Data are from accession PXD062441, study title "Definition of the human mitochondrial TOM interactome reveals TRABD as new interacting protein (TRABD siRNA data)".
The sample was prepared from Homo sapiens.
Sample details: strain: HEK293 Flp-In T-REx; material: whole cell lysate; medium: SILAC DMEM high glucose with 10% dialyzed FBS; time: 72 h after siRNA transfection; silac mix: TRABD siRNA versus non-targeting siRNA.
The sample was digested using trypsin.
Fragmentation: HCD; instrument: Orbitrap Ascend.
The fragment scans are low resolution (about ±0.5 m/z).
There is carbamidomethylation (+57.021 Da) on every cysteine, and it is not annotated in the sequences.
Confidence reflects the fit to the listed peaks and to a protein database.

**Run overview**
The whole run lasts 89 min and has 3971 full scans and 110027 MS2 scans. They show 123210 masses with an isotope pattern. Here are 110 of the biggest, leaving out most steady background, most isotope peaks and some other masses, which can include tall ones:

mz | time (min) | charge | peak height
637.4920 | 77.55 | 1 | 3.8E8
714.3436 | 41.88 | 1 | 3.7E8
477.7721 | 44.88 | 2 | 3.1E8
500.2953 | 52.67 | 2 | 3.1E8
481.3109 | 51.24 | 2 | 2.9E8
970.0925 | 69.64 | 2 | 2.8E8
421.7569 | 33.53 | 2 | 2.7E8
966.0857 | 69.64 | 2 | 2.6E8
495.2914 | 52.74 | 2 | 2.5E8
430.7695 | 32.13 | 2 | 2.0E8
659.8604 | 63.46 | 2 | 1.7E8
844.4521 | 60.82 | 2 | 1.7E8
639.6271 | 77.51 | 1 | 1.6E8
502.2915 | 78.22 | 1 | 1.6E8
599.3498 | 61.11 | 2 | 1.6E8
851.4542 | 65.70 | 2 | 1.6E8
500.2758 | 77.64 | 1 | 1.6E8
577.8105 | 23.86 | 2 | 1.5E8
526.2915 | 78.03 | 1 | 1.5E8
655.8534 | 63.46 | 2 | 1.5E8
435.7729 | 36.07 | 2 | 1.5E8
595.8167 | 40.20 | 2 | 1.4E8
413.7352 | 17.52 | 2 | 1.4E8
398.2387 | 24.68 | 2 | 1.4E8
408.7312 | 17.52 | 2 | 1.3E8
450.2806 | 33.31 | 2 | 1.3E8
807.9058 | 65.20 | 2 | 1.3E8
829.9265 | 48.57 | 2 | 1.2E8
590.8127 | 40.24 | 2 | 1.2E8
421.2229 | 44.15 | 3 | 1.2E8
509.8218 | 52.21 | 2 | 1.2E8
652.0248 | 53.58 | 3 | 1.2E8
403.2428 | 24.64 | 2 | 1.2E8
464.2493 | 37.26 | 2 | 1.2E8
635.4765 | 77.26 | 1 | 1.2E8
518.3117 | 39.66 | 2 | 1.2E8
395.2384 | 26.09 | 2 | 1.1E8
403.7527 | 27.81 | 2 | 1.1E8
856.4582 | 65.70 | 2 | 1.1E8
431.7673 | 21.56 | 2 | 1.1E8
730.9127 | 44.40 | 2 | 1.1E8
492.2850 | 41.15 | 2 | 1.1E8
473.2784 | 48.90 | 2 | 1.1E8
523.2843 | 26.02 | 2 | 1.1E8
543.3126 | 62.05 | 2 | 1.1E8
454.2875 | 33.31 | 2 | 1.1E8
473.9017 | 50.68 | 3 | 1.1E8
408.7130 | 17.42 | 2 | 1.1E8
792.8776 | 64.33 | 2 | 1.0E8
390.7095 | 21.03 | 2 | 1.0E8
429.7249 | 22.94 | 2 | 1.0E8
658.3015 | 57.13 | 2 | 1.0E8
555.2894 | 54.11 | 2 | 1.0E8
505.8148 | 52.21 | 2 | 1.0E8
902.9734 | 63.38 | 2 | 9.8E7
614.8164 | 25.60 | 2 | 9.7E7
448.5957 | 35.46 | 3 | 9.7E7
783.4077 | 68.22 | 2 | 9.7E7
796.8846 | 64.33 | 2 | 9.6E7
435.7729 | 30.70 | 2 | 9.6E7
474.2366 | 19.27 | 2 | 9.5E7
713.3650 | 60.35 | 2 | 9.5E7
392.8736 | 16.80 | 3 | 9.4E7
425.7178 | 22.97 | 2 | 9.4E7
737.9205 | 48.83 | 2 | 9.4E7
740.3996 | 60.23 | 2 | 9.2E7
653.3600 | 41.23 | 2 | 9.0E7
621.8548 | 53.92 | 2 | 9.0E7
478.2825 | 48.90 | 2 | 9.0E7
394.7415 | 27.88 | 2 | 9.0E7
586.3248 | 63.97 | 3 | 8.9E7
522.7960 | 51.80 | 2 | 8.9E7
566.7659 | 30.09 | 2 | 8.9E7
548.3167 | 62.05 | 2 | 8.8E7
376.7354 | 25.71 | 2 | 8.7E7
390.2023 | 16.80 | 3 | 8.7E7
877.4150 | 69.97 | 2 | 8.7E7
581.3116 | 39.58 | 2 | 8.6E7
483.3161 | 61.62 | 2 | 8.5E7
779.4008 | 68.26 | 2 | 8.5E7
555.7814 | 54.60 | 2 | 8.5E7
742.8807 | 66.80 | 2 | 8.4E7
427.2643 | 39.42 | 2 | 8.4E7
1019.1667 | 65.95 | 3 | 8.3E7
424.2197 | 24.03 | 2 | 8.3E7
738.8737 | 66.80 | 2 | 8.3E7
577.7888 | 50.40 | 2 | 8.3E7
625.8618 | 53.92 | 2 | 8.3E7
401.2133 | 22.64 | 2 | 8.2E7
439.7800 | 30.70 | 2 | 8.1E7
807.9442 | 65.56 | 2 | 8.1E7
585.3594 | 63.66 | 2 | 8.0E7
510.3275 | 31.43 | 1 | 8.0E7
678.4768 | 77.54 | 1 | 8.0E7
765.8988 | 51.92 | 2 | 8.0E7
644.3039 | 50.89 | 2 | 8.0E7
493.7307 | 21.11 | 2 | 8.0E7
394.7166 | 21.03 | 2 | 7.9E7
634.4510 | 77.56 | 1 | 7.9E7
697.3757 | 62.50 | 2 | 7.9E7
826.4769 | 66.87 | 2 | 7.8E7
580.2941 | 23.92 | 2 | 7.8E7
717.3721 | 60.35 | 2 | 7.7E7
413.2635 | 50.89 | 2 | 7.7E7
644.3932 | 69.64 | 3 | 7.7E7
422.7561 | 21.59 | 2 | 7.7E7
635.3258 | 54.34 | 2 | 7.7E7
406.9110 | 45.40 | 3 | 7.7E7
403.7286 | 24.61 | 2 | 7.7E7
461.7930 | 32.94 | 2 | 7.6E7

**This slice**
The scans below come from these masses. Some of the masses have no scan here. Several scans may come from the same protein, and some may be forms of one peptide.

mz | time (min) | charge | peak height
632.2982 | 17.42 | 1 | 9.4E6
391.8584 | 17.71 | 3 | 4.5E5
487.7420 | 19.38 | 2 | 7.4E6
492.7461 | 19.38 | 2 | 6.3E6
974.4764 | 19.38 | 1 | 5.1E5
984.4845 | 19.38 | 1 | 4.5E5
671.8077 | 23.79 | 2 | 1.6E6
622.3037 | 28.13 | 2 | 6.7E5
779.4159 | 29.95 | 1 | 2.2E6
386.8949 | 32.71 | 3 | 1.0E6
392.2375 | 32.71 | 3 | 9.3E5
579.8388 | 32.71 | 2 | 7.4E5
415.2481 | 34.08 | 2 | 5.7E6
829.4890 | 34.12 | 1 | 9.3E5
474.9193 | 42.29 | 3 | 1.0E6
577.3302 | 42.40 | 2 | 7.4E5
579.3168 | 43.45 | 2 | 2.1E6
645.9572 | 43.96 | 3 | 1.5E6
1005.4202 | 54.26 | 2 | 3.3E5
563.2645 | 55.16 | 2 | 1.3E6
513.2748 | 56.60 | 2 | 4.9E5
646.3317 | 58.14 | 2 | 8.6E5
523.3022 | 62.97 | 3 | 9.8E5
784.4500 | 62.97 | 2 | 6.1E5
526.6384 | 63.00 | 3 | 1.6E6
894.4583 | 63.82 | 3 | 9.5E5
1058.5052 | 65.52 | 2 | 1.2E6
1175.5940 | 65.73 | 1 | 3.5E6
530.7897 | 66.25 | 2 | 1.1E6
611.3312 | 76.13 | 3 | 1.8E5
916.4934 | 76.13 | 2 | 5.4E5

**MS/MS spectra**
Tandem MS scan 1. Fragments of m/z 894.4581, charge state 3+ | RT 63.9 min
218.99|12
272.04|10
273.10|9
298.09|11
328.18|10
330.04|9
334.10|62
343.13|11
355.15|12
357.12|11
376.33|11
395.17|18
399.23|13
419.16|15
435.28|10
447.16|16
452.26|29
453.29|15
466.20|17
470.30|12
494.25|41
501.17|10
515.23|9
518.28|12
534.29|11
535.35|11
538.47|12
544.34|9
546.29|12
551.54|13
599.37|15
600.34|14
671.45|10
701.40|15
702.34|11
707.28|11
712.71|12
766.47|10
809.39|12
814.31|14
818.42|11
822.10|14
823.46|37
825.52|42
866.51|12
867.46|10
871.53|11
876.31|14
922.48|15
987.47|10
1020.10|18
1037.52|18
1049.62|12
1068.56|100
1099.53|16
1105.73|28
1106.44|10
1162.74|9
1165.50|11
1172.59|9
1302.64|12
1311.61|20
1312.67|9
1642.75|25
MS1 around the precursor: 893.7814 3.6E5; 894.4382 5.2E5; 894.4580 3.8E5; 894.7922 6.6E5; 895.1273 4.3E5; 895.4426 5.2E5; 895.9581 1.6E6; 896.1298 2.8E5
Matches:
* AFDLVPPEAVPEQK(+8.01)DPDPEFPTVK(+8.01) (confidence 0.99)
Assigned peaks:
218.99 b2
334.10 b3
355.15 y3
419.16 a4
435.28 y4-NH3 or b8++
447.16 b4
452.26 y4
518.28 a5
546.29 b5
599.37 y5
712.71 y19+++
822.10 y14++ or y22+++
825.52 y7
871.53 y15++ or b16++
922.48 b9-H2O or y8-H2O
1020.10 y18++
1037.52 y9
1068.56 y19++
1642.75 y14

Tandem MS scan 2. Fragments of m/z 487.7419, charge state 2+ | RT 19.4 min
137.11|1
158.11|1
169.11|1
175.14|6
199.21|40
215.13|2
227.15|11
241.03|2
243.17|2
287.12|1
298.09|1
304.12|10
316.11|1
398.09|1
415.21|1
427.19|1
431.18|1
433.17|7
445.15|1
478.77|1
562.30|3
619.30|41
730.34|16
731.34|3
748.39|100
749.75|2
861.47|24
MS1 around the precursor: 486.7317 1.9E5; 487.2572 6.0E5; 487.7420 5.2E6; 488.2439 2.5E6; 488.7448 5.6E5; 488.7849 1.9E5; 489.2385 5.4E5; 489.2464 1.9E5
Matches:
* LLEGEEER (confidence 0.99)
Assigned peaks:
175.14 y1
199.21 a2
227.15 b2
304.12 y2
433.17 y3
562.30 y4
619.30 y5
730.34 y6-H2O
748.39 y6
861.47 y7

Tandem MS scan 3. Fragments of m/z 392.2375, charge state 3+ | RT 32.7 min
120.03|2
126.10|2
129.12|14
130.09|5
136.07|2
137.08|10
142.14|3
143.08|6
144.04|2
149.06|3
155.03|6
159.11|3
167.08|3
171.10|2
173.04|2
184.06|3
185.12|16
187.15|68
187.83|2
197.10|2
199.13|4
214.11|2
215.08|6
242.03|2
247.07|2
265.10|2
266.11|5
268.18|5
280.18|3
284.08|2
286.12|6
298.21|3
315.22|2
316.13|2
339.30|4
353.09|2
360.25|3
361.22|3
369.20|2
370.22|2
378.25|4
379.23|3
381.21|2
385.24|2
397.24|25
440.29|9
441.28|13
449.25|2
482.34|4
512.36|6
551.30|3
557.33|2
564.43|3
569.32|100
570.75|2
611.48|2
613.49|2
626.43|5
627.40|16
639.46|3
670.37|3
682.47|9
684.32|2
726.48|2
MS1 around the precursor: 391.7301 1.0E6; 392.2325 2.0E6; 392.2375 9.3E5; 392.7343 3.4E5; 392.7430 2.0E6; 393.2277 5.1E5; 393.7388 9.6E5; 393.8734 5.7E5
Matches:
* K(+8.01)QLADETLLK(+8.01) (confidence 0.90)
Assigned peaks:
137.08 y1-H2O
155.03 y1
268.18 y2
360.25 b3-H2O
378.25 b3
381.21 y3
449.25 b4
482.34 y4
564.43 b5

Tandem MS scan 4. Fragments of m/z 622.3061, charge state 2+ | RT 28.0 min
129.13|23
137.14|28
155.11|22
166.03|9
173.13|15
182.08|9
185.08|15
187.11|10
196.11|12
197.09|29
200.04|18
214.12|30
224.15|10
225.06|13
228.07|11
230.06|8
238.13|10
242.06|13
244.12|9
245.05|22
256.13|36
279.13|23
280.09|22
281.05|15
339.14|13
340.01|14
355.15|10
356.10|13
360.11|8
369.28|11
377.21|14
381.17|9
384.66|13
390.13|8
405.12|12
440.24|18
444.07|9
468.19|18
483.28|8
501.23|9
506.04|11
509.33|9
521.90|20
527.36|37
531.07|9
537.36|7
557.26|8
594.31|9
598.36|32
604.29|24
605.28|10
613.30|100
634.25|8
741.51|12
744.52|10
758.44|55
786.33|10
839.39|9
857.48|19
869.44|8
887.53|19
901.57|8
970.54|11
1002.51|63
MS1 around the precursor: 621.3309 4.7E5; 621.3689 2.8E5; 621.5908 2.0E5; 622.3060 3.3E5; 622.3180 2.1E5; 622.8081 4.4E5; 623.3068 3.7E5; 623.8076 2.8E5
Matches:
* QLDECASAITK(+8.01) (confidence 0.99)
Assigned peaks:
137.14 y1-H2O
155.11 y1
214.12 a2
224.15 b2-H2O
225.06 b2-NH3
238.13 y2-H2O
242.06 b2
256.13 y2
339.14 b3-H2O
369.28 y3
440.24 y4
468.19 b4-H2O
509.33 y5-H2O
527.36 y5
598.36 y6
613.30 precursor-H2O++
758.44 y7
786.33 b7-H2O
869.44 y8-H2O
887.53 y8
1002.51 y9

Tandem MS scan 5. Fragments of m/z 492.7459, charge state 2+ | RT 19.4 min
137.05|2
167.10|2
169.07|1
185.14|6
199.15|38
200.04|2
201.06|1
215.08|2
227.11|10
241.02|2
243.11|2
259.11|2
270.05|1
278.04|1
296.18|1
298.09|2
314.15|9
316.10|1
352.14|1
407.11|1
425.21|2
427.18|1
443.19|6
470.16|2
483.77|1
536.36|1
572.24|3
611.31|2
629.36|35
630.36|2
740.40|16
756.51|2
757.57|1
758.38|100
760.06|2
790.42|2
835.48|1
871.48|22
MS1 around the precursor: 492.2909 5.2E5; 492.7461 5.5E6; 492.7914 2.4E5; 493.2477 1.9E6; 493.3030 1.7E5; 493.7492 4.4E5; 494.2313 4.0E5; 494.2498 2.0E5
Compared with scan 2, the neutral mass is about 10.01 Da heavier. Recurring here: that scan's b2. Moved by the same mass: that scan's y1 to 185.14, y2 to 314.15, y3 to 443.19, y4 to 572.24, y5 to 629.36.
Matches:
* LLEGEEER(+10.01) (confidence 0.99)
Assigned peaks:
167.10 y1-H2O
185.14 y1
199.15 a2
227.11 b2
314.15 y2
425.21 y3-H2O
443.19 y3
572.24 y4
629.36 y5
630.36 y5 M+1
740.40 y6-H2O
758.38 y6
871.48 y7

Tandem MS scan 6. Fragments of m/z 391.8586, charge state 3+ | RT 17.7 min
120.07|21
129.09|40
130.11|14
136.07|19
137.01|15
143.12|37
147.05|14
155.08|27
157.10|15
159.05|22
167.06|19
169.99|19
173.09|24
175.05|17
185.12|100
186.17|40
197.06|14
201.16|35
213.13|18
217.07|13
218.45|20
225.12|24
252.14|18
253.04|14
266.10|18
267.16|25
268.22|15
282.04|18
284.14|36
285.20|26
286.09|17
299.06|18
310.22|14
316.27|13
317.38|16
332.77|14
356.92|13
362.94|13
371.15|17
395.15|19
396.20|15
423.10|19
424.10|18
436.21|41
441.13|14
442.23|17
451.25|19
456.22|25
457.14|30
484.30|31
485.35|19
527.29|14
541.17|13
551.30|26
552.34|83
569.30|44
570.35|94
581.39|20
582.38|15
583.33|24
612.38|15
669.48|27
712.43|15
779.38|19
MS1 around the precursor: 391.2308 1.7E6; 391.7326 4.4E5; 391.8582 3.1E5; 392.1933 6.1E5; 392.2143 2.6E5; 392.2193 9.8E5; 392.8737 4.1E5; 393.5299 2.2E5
Matches:
* SHGIDLDHNR(+10.01) (confidence 0.99)
Assigned peaks:
185.12 y1
197.06 a2
225.12 b2
282.04 b3
299.06 y2
332.77 y5++
395.15 b4
436.21 y3
551.30 y4
779.38 y6

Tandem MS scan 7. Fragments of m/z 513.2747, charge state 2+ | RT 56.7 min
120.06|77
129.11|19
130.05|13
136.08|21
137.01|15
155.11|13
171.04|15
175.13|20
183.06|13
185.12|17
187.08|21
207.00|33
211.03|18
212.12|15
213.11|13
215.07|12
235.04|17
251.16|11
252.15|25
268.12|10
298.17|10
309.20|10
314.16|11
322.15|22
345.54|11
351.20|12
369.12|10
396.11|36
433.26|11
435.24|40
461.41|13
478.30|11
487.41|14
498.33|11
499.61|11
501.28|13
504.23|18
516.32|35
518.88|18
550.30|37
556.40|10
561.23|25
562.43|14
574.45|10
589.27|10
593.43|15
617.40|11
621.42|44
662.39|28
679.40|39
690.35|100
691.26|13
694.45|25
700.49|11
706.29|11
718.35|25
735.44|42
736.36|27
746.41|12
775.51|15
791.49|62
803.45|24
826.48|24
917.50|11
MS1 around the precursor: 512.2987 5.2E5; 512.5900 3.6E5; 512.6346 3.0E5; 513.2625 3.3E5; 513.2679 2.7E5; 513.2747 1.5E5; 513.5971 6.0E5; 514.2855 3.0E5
Matches:
* QAFYFALR(+10.01) (confidence 0.99)
Assigned peaks:
120.06 Imm-F
136.08 Imm-Y
183.06 b2-NH3
185.12 y1
298.17 y2
351.20 y3-H2O
369.12 y3
504.23 precursor-H2O++
516.32 y4
662.39 y5-NH3
679.40 y5
826.48 y6

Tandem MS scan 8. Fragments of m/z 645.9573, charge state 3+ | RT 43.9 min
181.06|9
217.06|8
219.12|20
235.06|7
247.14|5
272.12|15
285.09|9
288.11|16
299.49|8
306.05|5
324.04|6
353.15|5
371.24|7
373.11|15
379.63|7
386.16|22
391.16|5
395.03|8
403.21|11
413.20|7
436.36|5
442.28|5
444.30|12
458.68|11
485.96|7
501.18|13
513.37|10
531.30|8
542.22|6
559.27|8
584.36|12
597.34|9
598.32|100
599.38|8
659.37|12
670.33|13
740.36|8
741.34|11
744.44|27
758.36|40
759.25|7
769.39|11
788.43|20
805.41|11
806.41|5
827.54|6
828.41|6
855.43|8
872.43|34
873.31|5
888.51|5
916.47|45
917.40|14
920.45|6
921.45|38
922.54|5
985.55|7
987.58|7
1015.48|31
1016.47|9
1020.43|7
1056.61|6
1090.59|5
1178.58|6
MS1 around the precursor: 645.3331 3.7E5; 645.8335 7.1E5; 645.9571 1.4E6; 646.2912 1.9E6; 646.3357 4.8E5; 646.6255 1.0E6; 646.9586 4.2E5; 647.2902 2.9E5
Matches:
* FVFHQEQVYCPDCAK(+8.01) (confidence 0.99)
Assigned peaks:
219.12 a2
247.14 b2
386.16 y3
458.68 b7++
501.18 y4
513.37 b4-H2O
531.30 b4
597.34 y14+++
598.32 y5
599.38 y5 M+1
659.37 b5
740.36 y6-H2O
741.34 y6-NH3
758.36 y6
759.25 y6 M+1
788.43 b6
916.47 b7
917.40 b7 M+1
921.45 y7
922.54 y7 M+1
1015.48 b8
1016.47 b8 M+1
1020.43 y8
1178.58 b9

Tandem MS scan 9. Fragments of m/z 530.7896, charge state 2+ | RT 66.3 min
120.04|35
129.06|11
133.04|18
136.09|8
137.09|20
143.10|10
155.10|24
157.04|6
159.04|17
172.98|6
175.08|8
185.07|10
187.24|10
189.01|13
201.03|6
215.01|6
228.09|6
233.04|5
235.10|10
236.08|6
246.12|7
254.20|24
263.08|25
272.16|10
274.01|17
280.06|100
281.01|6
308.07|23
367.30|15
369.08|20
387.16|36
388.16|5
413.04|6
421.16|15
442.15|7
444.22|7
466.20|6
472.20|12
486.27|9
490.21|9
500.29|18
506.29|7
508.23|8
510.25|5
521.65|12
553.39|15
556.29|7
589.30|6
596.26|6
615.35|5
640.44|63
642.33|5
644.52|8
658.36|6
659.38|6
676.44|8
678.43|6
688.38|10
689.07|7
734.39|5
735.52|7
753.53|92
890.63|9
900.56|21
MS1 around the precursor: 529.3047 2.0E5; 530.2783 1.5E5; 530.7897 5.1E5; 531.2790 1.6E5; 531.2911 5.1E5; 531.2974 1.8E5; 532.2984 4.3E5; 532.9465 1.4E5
Matches:
* CFLSWLVK(+8.01) (confidence 0.99)
Assigned peaks:
120.04 Imm-F
133.04 a1
137.09 y1-H2O
155.10 y1
159.04 Imm-W
254.20 y2
280.06 a2
308.07 b2
367.30 y3
421.16 b3
490.21 b4-H2O
508.23 b4
521.65 precursor-H2O++
553.39 y4
640.44 y5
735.52 y6-H2O
753.53 y6
900.56 y7

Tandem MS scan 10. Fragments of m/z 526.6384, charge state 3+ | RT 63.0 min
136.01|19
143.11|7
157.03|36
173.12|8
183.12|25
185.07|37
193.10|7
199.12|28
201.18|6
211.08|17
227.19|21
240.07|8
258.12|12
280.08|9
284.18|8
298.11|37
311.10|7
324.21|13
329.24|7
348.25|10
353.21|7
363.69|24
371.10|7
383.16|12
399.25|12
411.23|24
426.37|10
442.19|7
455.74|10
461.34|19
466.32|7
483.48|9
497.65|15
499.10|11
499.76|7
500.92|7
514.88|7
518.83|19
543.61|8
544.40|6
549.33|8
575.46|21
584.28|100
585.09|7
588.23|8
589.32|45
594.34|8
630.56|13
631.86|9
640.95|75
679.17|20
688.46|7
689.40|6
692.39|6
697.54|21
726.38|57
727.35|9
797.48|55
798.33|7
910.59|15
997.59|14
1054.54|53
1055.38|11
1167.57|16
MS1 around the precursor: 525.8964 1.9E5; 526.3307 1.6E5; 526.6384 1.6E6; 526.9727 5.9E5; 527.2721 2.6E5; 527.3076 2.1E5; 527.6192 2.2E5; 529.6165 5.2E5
Matches:
* SPILLGSLAHQIYR(+10.01) (confidence 0.99)
Assigned peaks:
136.01 Imm-Y
157.03 a2
185.07 y1 or b2
280.08 b3-H2O
298.11 b3
348.25 y2
363.69 y5++
399.25 y6++
411.23 b4
455.74 y7++
461.34 y3
497.65 y13+++
499.10 y8++
518.83 y9-H2O++
575.46 y10-H2O++
584.28 y10++
589.32 y4
631.86 y11-H2O++
640.95 y11++
697.54 y12++ or b13++
726.38 y5
727.35 y5 M+1
797.48 y6
798.33 y6 M+1
910.59 y7
997.59 y8
1054.54 y9
1055.38 y9 M+1
1167.57 y10

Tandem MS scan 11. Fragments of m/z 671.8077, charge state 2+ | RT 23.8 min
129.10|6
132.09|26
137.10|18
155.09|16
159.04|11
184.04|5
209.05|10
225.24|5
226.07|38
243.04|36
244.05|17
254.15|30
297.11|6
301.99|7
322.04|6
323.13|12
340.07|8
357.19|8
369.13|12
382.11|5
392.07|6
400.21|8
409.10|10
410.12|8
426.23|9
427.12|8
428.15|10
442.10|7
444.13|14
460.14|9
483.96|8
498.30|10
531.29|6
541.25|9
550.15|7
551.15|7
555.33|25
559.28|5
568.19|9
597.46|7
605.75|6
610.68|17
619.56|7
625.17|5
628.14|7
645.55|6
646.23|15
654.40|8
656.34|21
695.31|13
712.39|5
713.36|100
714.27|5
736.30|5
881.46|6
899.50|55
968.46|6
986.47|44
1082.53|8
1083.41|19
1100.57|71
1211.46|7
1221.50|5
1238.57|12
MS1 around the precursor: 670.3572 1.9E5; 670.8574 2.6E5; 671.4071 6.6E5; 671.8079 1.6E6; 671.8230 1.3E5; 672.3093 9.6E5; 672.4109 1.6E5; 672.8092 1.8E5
Matches:
* NQNSWGTGEDVK(+8.01) (confidence 0.99)
Assigned peaks:
137.10 y1-H2O
155.09 y1
159.04 Imm-W
225.24 b2-H2O
226.07 b2-NH3
243.04 b2
254.15 y2
340.07 b3-NH3
357.19 b3
369.13 y3
426.23 b4-H2O
444.13 b4
498.30 y4
555.33 y5
605.75 y11-H2O++
656.34 y6
695.31 y7-H2O
713.36 y7
714.27 y7 M+1
881.46 y8-H2O
899.50 y8
968.46 y9-H2O
986.47 y9
1082.53 y10-H2O
1083.41 y10-NH3
1100.57 y10
1211.46 y11-NH3

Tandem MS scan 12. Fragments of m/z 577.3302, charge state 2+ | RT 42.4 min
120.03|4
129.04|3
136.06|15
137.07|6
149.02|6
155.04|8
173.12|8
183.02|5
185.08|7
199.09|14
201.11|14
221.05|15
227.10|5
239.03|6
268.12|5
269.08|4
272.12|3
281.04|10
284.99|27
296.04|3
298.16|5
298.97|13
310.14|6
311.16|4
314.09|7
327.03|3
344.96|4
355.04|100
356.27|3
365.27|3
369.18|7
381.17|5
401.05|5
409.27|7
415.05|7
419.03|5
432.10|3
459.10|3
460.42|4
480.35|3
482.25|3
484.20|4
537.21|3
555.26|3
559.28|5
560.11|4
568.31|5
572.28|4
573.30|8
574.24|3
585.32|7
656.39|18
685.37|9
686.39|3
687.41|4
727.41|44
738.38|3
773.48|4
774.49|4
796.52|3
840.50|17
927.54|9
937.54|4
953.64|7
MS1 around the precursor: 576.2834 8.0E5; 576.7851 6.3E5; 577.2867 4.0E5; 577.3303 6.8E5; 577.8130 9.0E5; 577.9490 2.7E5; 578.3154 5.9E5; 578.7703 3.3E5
Matches:
* EALIAASETLK(+8.01) (confidence 0.99)
Assigned peaks:
155.04 y1
173.12 a2
183.02 b2-H2O
201.11 b2
268.12 y2
314.09 b3
369.18 y3
409.27 b4-H2O
585.32 y5
656.39 y6 or b7
727.41 y7
840.50 y8
953.64 y9

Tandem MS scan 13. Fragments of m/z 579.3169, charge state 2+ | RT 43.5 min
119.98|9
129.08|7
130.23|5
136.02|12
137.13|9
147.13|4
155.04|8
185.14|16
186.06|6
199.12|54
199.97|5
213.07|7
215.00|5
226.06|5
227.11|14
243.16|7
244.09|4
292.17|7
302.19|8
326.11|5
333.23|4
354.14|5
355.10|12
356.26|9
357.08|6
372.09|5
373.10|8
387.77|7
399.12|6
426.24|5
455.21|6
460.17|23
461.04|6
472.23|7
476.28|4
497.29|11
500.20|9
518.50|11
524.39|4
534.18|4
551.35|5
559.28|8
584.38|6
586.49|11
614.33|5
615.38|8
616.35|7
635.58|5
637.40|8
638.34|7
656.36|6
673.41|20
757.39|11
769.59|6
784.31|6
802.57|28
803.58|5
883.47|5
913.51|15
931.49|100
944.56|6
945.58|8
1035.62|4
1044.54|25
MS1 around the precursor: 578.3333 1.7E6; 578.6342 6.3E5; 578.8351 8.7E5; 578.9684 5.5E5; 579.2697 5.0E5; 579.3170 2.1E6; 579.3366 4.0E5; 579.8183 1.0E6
Matches:
* LLEENVSAFK(+8.01) (confidence 0.99)
Assigned peaks:
119.98 Imm-F
155.04 y1
199.12 a2
227.11 b2
302.19 y2
356.26 b3
373.10 y3
460.17 y4
461.04 y4 M+1
559.28 y5
656.36 y6-NH3
673.41 y6
757.39 a7
784.31 y7-H2O
802.57 y7
803.58 y7 M+1
913.51 y8-H2O
931.49 y8
1044.54 y9

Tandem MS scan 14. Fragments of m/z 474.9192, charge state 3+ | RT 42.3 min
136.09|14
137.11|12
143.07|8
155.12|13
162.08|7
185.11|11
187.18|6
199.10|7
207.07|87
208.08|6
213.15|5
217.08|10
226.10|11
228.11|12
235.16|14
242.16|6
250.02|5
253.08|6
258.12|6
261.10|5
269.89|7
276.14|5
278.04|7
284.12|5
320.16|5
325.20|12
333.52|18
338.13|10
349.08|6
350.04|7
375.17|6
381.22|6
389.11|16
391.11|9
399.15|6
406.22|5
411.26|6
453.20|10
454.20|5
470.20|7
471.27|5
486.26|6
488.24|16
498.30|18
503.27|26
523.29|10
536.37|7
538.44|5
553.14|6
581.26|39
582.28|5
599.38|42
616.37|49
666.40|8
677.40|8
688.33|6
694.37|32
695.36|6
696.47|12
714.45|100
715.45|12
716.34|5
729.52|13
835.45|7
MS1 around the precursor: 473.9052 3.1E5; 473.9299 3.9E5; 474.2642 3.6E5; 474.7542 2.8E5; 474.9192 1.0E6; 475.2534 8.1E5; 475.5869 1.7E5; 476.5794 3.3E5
Matches:
* AEHDQLLLNYAK(+8.01) (confidence 0.99)
Assigned peaks:
136.09 Imm-Y
155.12 y1
226.10 y2
320.16 b3-H2O
338.13 b3
389.11 y3
453.20 b4
503.27 y4
581.26 b5
582.28 b5 M+1
599.38 b10++
616.37 y5
694.37 b6
695.36 b6 M+1
729.52 y6

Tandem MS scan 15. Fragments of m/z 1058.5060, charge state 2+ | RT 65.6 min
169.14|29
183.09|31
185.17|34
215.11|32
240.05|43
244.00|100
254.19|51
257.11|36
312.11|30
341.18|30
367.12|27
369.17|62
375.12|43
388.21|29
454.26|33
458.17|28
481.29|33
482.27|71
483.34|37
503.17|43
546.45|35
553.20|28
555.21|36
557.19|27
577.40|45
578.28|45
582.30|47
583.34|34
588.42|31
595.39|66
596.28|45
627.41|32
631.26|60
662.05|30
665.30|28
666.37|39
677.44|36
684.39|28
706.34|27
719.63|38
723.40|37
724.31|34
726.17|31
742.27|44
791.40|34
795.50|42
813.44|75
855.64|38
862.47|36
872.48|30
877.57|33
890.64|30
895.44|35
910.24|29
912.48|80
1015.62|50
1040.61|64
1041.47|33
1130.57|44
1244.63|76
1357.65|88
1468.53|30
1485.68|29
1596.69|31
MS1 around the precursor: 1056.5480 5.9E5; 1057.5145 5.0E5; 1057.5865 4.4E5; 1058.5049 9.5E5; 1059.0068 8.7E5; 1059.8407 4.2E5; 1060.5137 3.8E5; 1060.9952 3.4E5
Matches:
* DQMQQQLNDYEQLLDVK(+8.01) (confidence 0.99)
Assigned peaks:
244.00 b2
254.19 y2
369.17 y3
375.12 b3
482.27 y4
503.17 b4
595.39 y5
631.26 b5
706.34 y6-NH3
723.40 y6
742.27 b6-NH3
872.48 b7
1015.62 y8
1130.57 y9
1244.63 y10
1357.65 y11
1485.68 y12

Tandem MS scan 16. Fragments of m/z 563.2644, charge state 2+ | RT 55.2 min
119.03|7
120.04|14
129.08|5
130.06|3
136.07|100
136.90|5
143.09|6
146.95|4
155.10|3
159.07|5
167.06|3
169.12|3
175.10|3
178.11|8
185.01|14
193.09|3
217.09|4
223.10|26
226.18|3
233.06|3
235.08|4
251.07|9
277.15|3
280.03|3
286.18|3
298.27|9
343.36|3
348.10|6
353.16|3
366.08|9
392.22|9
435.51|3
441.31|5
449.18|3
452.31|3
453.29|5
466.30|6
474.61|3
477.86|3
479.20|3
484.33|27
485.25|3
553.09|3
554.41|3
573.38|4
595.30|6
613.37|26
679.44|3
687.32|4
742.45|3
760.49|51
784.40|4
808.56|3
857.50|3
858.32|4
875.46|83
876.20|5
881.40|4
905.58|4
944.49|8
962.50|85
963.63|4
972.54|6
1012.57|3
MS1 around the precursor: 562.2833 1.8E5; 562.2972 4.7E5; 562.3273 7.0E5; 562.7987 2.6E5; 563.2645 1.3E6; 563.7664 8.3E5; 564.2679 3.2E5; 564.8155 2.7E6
Matches:
* YSDFEWLR(+10.01) (confidence 0.99)
Assigned peaks:
120.04 Imm-F
159.07 Imm-W
185.01 y1
223.10 a2
233.06 b2-H2O
251.07 b2
298.27 y2
348.10 b3-H2O
366.08 b3
466.30 y3-H2O
484.33 y3
595.30 y4-H2O
613.37 y4
742.45 y5-H2O
760.49 y5
857.50 y6-H2O
875.46 y6
944.49 y7-H2O
962.50 y7
963.63 y7 M+1

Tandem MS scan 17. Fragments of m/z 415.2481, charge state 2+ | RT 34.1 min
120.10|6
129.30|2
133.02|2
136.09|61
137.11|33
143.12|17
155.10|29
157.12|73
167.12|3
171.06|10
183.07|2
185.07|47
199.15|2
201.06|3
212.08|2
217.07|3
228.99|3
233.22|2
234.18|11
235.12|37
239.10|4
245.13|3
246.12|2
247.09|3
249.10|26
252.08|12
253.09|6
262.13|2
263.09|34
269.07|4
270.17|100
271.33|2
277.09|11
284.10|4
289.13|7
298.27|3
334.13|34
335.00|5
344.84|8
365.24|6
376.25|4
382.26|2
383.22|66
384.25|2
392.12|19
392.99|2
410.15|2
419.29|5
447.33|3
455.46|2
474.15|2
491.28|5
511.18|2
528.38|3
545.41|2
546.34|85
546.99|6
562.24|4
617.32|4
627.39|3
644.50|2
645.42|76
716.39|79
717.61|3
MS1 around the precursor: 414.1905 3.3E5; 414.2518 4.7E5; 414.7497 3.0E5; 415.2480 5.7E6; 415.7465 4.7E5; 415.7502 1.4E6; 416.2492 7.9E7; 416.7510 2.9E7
Matches:
* LAVYIDK(+8.01) (confidence 0.99)
Assigned peaks:
136.09 Imm-Y
155.10 y1
157.12 a2
167.12 b2-H2O
185.07 b2
252.08 y2-H2O
270.17 y2
284.10 b3
365.24 y3-H2O
383.22 y3
384.25 y3 M+1
419.29 a4
447.33 b4
546.34 y4
627.39 y5-H2O
645.42 y5
716.39 y6

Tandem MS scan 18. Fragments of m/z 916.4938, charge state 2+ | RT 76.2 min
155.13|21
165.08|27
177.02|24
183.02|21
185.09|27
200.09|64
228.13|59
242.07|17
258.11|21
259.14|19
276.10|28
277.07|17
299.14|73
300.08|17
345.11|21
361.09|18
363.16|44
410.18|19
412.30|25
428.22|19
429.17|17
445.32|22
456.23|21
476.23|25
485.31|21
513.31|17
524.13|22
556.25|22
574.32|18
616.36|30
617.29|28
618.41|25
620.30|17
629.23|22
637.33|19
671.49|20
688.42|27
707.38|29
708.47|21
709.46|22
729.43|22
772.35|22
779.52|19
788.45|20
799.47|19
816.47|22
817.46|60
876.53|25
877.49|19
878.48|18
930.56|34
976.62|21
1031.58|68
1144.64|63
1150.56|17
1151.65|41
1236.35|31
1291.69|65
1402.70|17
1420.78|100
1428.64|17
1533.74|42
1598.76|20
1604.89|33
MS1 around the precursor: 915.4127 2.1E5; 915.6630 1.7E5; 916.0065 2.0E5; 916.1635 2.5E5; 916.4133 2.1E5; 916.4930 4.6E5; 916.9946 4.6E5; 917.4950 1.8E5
Matches:
* NIAIEFLTLENEIFR(+10.01) (confidence 0.99)
Assigned peaks:
185.09 y1
200.09 a2
228.13 b2
299.14 b3
412.30 b4
428.22 y3-NH3
445.32 y3
513.31 a5
556.25 y4-H2O
574.32 y4
671.49 b6-NH3 or y5-NH3
688.42 y5 or b6
799.47 y6-H2O
817.46 y6
930.56 y7
1031.58 y8
1144.64 y9
1291.69 y10
1402.70 y11-H2O
1420.78 y11
1533.74 y12
1604.89 y13

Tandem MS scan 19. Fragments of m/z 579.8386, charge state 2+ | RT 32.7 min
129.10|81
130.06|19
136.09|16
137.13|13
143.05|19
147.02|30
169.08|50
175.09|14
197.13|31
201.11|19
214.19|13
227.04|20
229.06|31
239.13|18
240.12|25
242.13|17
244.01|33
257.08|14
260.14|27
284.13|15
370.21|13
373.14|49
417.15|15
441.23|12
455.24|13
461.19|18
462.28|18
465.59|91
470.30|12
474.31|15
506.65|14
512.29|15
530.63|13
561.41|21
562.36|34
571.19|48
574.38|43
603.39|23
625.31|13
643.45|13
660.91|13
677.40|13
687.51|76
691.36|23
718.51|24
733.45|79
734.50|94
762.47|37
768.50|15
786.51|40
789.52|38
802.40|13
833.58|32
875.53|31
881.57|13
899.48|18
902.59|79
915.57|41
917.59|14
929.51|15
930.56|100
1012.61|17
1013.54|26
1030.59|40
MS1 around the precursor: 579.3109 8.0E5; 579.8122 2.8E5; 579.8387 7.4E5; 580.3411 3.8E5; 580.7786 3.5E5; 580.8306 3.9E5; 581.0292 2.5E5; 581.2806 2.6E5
Matches:
* KQLADETLLK (confidence 0.99)
Assigned peaks:
129.10 y1-H2O
147.02 y1
229.06 a2
239.13 b2-H2O
240.12 b2-NH3
242.13 y2-H2O
257.08 b2
260.14 y2
370.21 b3
373.14 y3
441.23 b4
474.31 y4
571.19 precursor-H2O++
603.39 y5
718.51 y6
768.50 b7-H2O
786.51 b7
789.52 y7
881.57 b8-H2O
899.48 b8
902.59 y8
1012.61 b9
1013.54 y9-NH3
1030.59 y9

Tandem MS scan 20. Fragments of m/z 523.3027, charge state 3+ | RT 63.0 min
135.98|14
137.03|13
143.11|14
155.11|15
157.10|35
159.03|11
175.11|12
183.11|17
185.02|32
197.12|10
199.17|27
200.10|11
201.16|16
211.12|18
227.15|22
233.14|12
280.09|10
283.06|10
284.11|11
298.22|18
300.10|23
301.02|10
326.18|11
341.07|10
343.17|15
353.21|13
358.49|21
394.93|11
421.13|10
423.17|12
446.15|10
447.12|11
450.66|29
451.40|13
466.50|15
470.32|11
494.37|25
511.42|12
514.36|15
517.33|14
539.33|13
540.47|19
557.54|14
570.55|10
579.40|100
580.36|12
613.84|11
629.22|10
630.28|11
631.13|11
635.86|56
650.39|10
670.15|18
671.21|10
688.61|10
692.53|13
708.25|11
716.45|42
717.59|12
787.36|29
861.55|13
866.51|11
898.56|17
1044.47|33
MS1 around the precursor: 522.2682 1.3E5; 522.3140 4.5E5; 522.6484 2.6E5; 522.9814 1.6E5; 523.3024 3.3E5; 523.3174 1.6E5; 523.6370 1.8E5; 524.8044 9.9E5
Against scan 10, the neutral mass is about 10.01 Da lighter. Shared peaks include that scan's b3. Moved by the same mass, divided by the ion's charge: that scan's y3 to 451.40, y5 to 716.45, y6 to 787.36, y7++ to 450.66, y9 to 1044.47.
Matches:
* SPILLGSLAHQIYR (confidence 0.99)
Assigned peaks:
135.98 Imm-Y
157.10 a2 or y1-H2O
175.11 y1
185.02 b2
280.09 b3-H2O
298.22 b3
450.66 y7++
451.40 y3
494.37 y8++ or y13+++
579.40 y4 or y10++
635.86 y11++
692.53 y12++
716.45 y5
717.59 y5 M+1
787.36 y6
1044.47 y9

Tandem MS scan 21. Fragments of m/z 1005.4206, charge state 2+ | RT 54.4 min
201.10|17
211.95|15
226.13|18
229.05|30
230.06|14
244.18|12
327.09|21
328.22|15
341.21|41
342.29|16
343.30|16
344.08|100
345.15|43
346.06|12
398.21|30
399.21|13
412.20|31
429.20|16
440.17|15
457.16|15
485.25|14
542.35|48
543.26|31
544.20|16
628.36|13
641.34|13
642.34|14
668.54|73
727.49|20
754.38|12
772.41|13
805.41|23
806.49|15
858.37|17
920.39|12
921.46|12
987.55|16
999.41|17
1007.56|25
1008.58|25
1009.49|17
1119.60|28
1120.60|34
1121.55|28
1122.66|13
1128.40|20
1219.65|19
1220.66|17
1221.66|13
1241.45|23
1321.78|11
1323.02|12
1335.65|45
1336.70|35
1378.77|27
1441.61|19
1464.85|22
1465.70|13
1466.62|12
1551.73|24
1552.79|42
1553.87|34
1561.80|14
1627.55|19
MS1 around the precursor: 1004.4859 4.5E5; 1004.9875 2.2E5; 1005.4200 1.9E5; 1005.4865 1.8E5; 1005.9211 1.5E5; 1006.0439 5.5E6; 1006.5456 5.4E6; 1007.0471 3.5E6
Matches:
* DGPLGETVLECYNCGCR(+10.01) (confidence 0.70)
Assigned peaks:
327.09 y2-H2O
412.20 a5
440.17 b5
642.34 a7
999.41 y7
1128.40 y8
1241.45 y9
1441.61 y11
1627.55 y13

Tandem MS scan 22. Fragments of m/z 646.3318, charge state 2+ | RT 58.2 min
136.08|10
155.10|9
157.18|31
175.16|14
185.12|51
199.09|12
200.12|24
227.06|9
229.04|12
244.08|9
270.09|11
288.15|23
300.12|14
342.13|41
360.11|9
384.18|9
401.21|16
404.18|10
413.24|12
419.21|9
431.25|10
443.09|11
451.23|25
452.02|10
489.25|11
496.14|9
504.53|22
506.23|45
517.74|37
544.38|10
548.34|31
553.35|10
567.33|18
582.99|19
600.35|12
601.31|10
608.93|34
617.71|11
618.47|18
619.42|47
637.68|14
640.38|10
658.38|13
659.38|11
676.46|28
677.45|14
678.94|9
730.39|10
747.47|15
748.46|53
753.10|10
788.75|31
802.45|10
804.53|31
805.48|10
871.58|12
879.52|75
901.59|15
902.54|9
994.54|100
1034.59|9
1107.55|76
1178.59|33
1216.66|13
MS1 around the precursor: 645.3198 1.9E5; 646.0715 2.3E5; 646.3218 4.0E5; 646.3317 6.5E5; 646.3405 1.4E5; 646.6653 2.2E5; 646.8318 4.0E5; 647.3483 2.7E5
Matches:
* LALDMEISAYR(+10.01) (confidence 0.99)
Assigned peaks:
136.08 Imm-Y
157.18 a2
185.12 y1 or b2
401.21 y3-H2O
413.24 b4
419.21 y3
489.25 y4-NH3
506.23 y4
544.38 b5
619.42 y5
730.39 y6-H2O
748.46 y6
879.52 y7
994.54 y8
1107.55 y9
1178.59 y10

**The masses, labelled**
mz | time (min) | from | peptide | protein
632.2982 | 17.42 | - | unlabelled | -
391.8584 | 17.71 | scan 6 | SHGIDLDHNR(+10.01) | SMC4
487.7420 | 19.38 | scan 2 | LLEGEEER | LMNB1 (or a close relative)
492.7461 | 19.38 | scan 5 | LLEGEEER(+10.01) | LMNB1 (or a close relative)
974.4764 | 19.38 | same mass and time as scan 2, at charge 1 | LLEGEEER | LMNB1 (or a close relative)
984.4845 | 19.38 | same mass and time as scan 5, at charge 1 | LLEGEEER(+10.01) | LMNB1 (or a close relative)
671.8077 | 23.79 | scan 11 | NQNSWGTGEDVK(+8.01) | LMNB1
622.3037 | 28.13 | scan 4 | QLDECASAITK(+8.01) | SMC4
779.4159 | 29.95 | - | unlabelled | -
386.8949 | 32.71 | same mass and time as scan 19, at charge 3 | KQLADETLLK | LMNB1
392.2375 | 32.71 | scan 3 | K(+8.01)QLADETLLK(+8.01) | LMNB1
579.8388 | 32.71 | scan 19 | KQLADETLLK | LMNB1
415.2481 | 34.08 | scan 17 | LAVYIDK(+8.01) | LMNB1
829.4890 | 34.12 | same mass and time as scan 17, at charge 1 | LAVYIDK(+8.01) | LMNB1
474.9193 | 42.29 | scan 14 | AEHDQLLLNYAK(+8.01) | LMNB1
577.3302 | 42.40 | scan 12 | EALIAASETLK(+8.01) | SMC4
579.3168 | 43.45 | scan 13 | LLEENVSAFK(+8.01) | SMC4
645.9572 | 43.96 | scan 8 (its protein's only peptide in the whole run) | FVFHQEQVYCPDCAK(+8.01) | FHL1 (or a close relative) (rests on one peptide)
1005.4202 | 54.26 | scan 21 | DGPLGETVLECYNCGCR(+10.01) (uncertain) | UPF1, if the peptide is right
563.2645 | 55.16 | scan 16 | YSDFEWLR(+10.01) | SNX3
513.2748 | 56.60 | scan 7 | QAFYFALR(+10.01) | SMC4
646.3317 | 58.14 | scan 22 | LALDMEISAYR(+10.01) | LMNB1
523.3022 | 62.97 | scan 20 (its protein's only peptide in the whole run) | SPILLGSLAHQIYR | HIBADH (rests on one peptide)
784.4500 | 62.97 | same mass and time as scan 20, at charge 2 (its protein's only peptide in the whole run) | SPILLGSLAHQIYR | HIBADH (rests on one peptide)
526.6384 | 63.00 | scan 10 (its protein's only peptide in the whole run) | SPILLGSLAHQIYR(+10.01) | HIBADH (rests on one peptide)
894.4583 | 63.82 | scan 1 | AFDLVPPEAVPEQK(+8.01)DPDPEFPTVK(+8.01) | PGM2
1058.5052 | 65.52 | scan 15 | DQMQQQLNDYEQLLDVK(+8.01) | LMNB1
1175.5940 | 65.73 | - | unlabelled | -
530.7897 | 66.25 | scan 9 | CFLSWLVK(+8.01) | UPF1
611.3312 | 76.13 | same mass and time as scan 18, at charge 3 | NIAIEFLTLENEIFR(+10.01) | SMC4
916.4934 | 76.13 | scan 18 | NIAIEFLTLENEIFR(+10.01) | SMC4

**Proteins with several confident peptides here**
- Scans 2, 3, 5, 11, 14, 15, 17, 19 and 22: 7 peptides of Lamin-B1 (LMNB1, P20700). These scans cover residues 43-49, 112-123, 182-191, 351-378, 380-387 and 517-528 of its 586 residues. 1 of the peptides could also come from a close relative.
- Scans 4, 6, 7, 12, 13 and 18: 6 peptides of Structural maintenance of chromosomes protein 4 (SMC4, Q9NTJ3). These scans cover residues 215-224, 303-317, 525-535, 706-713, 858-867 and 912-922 of its 1288 residues.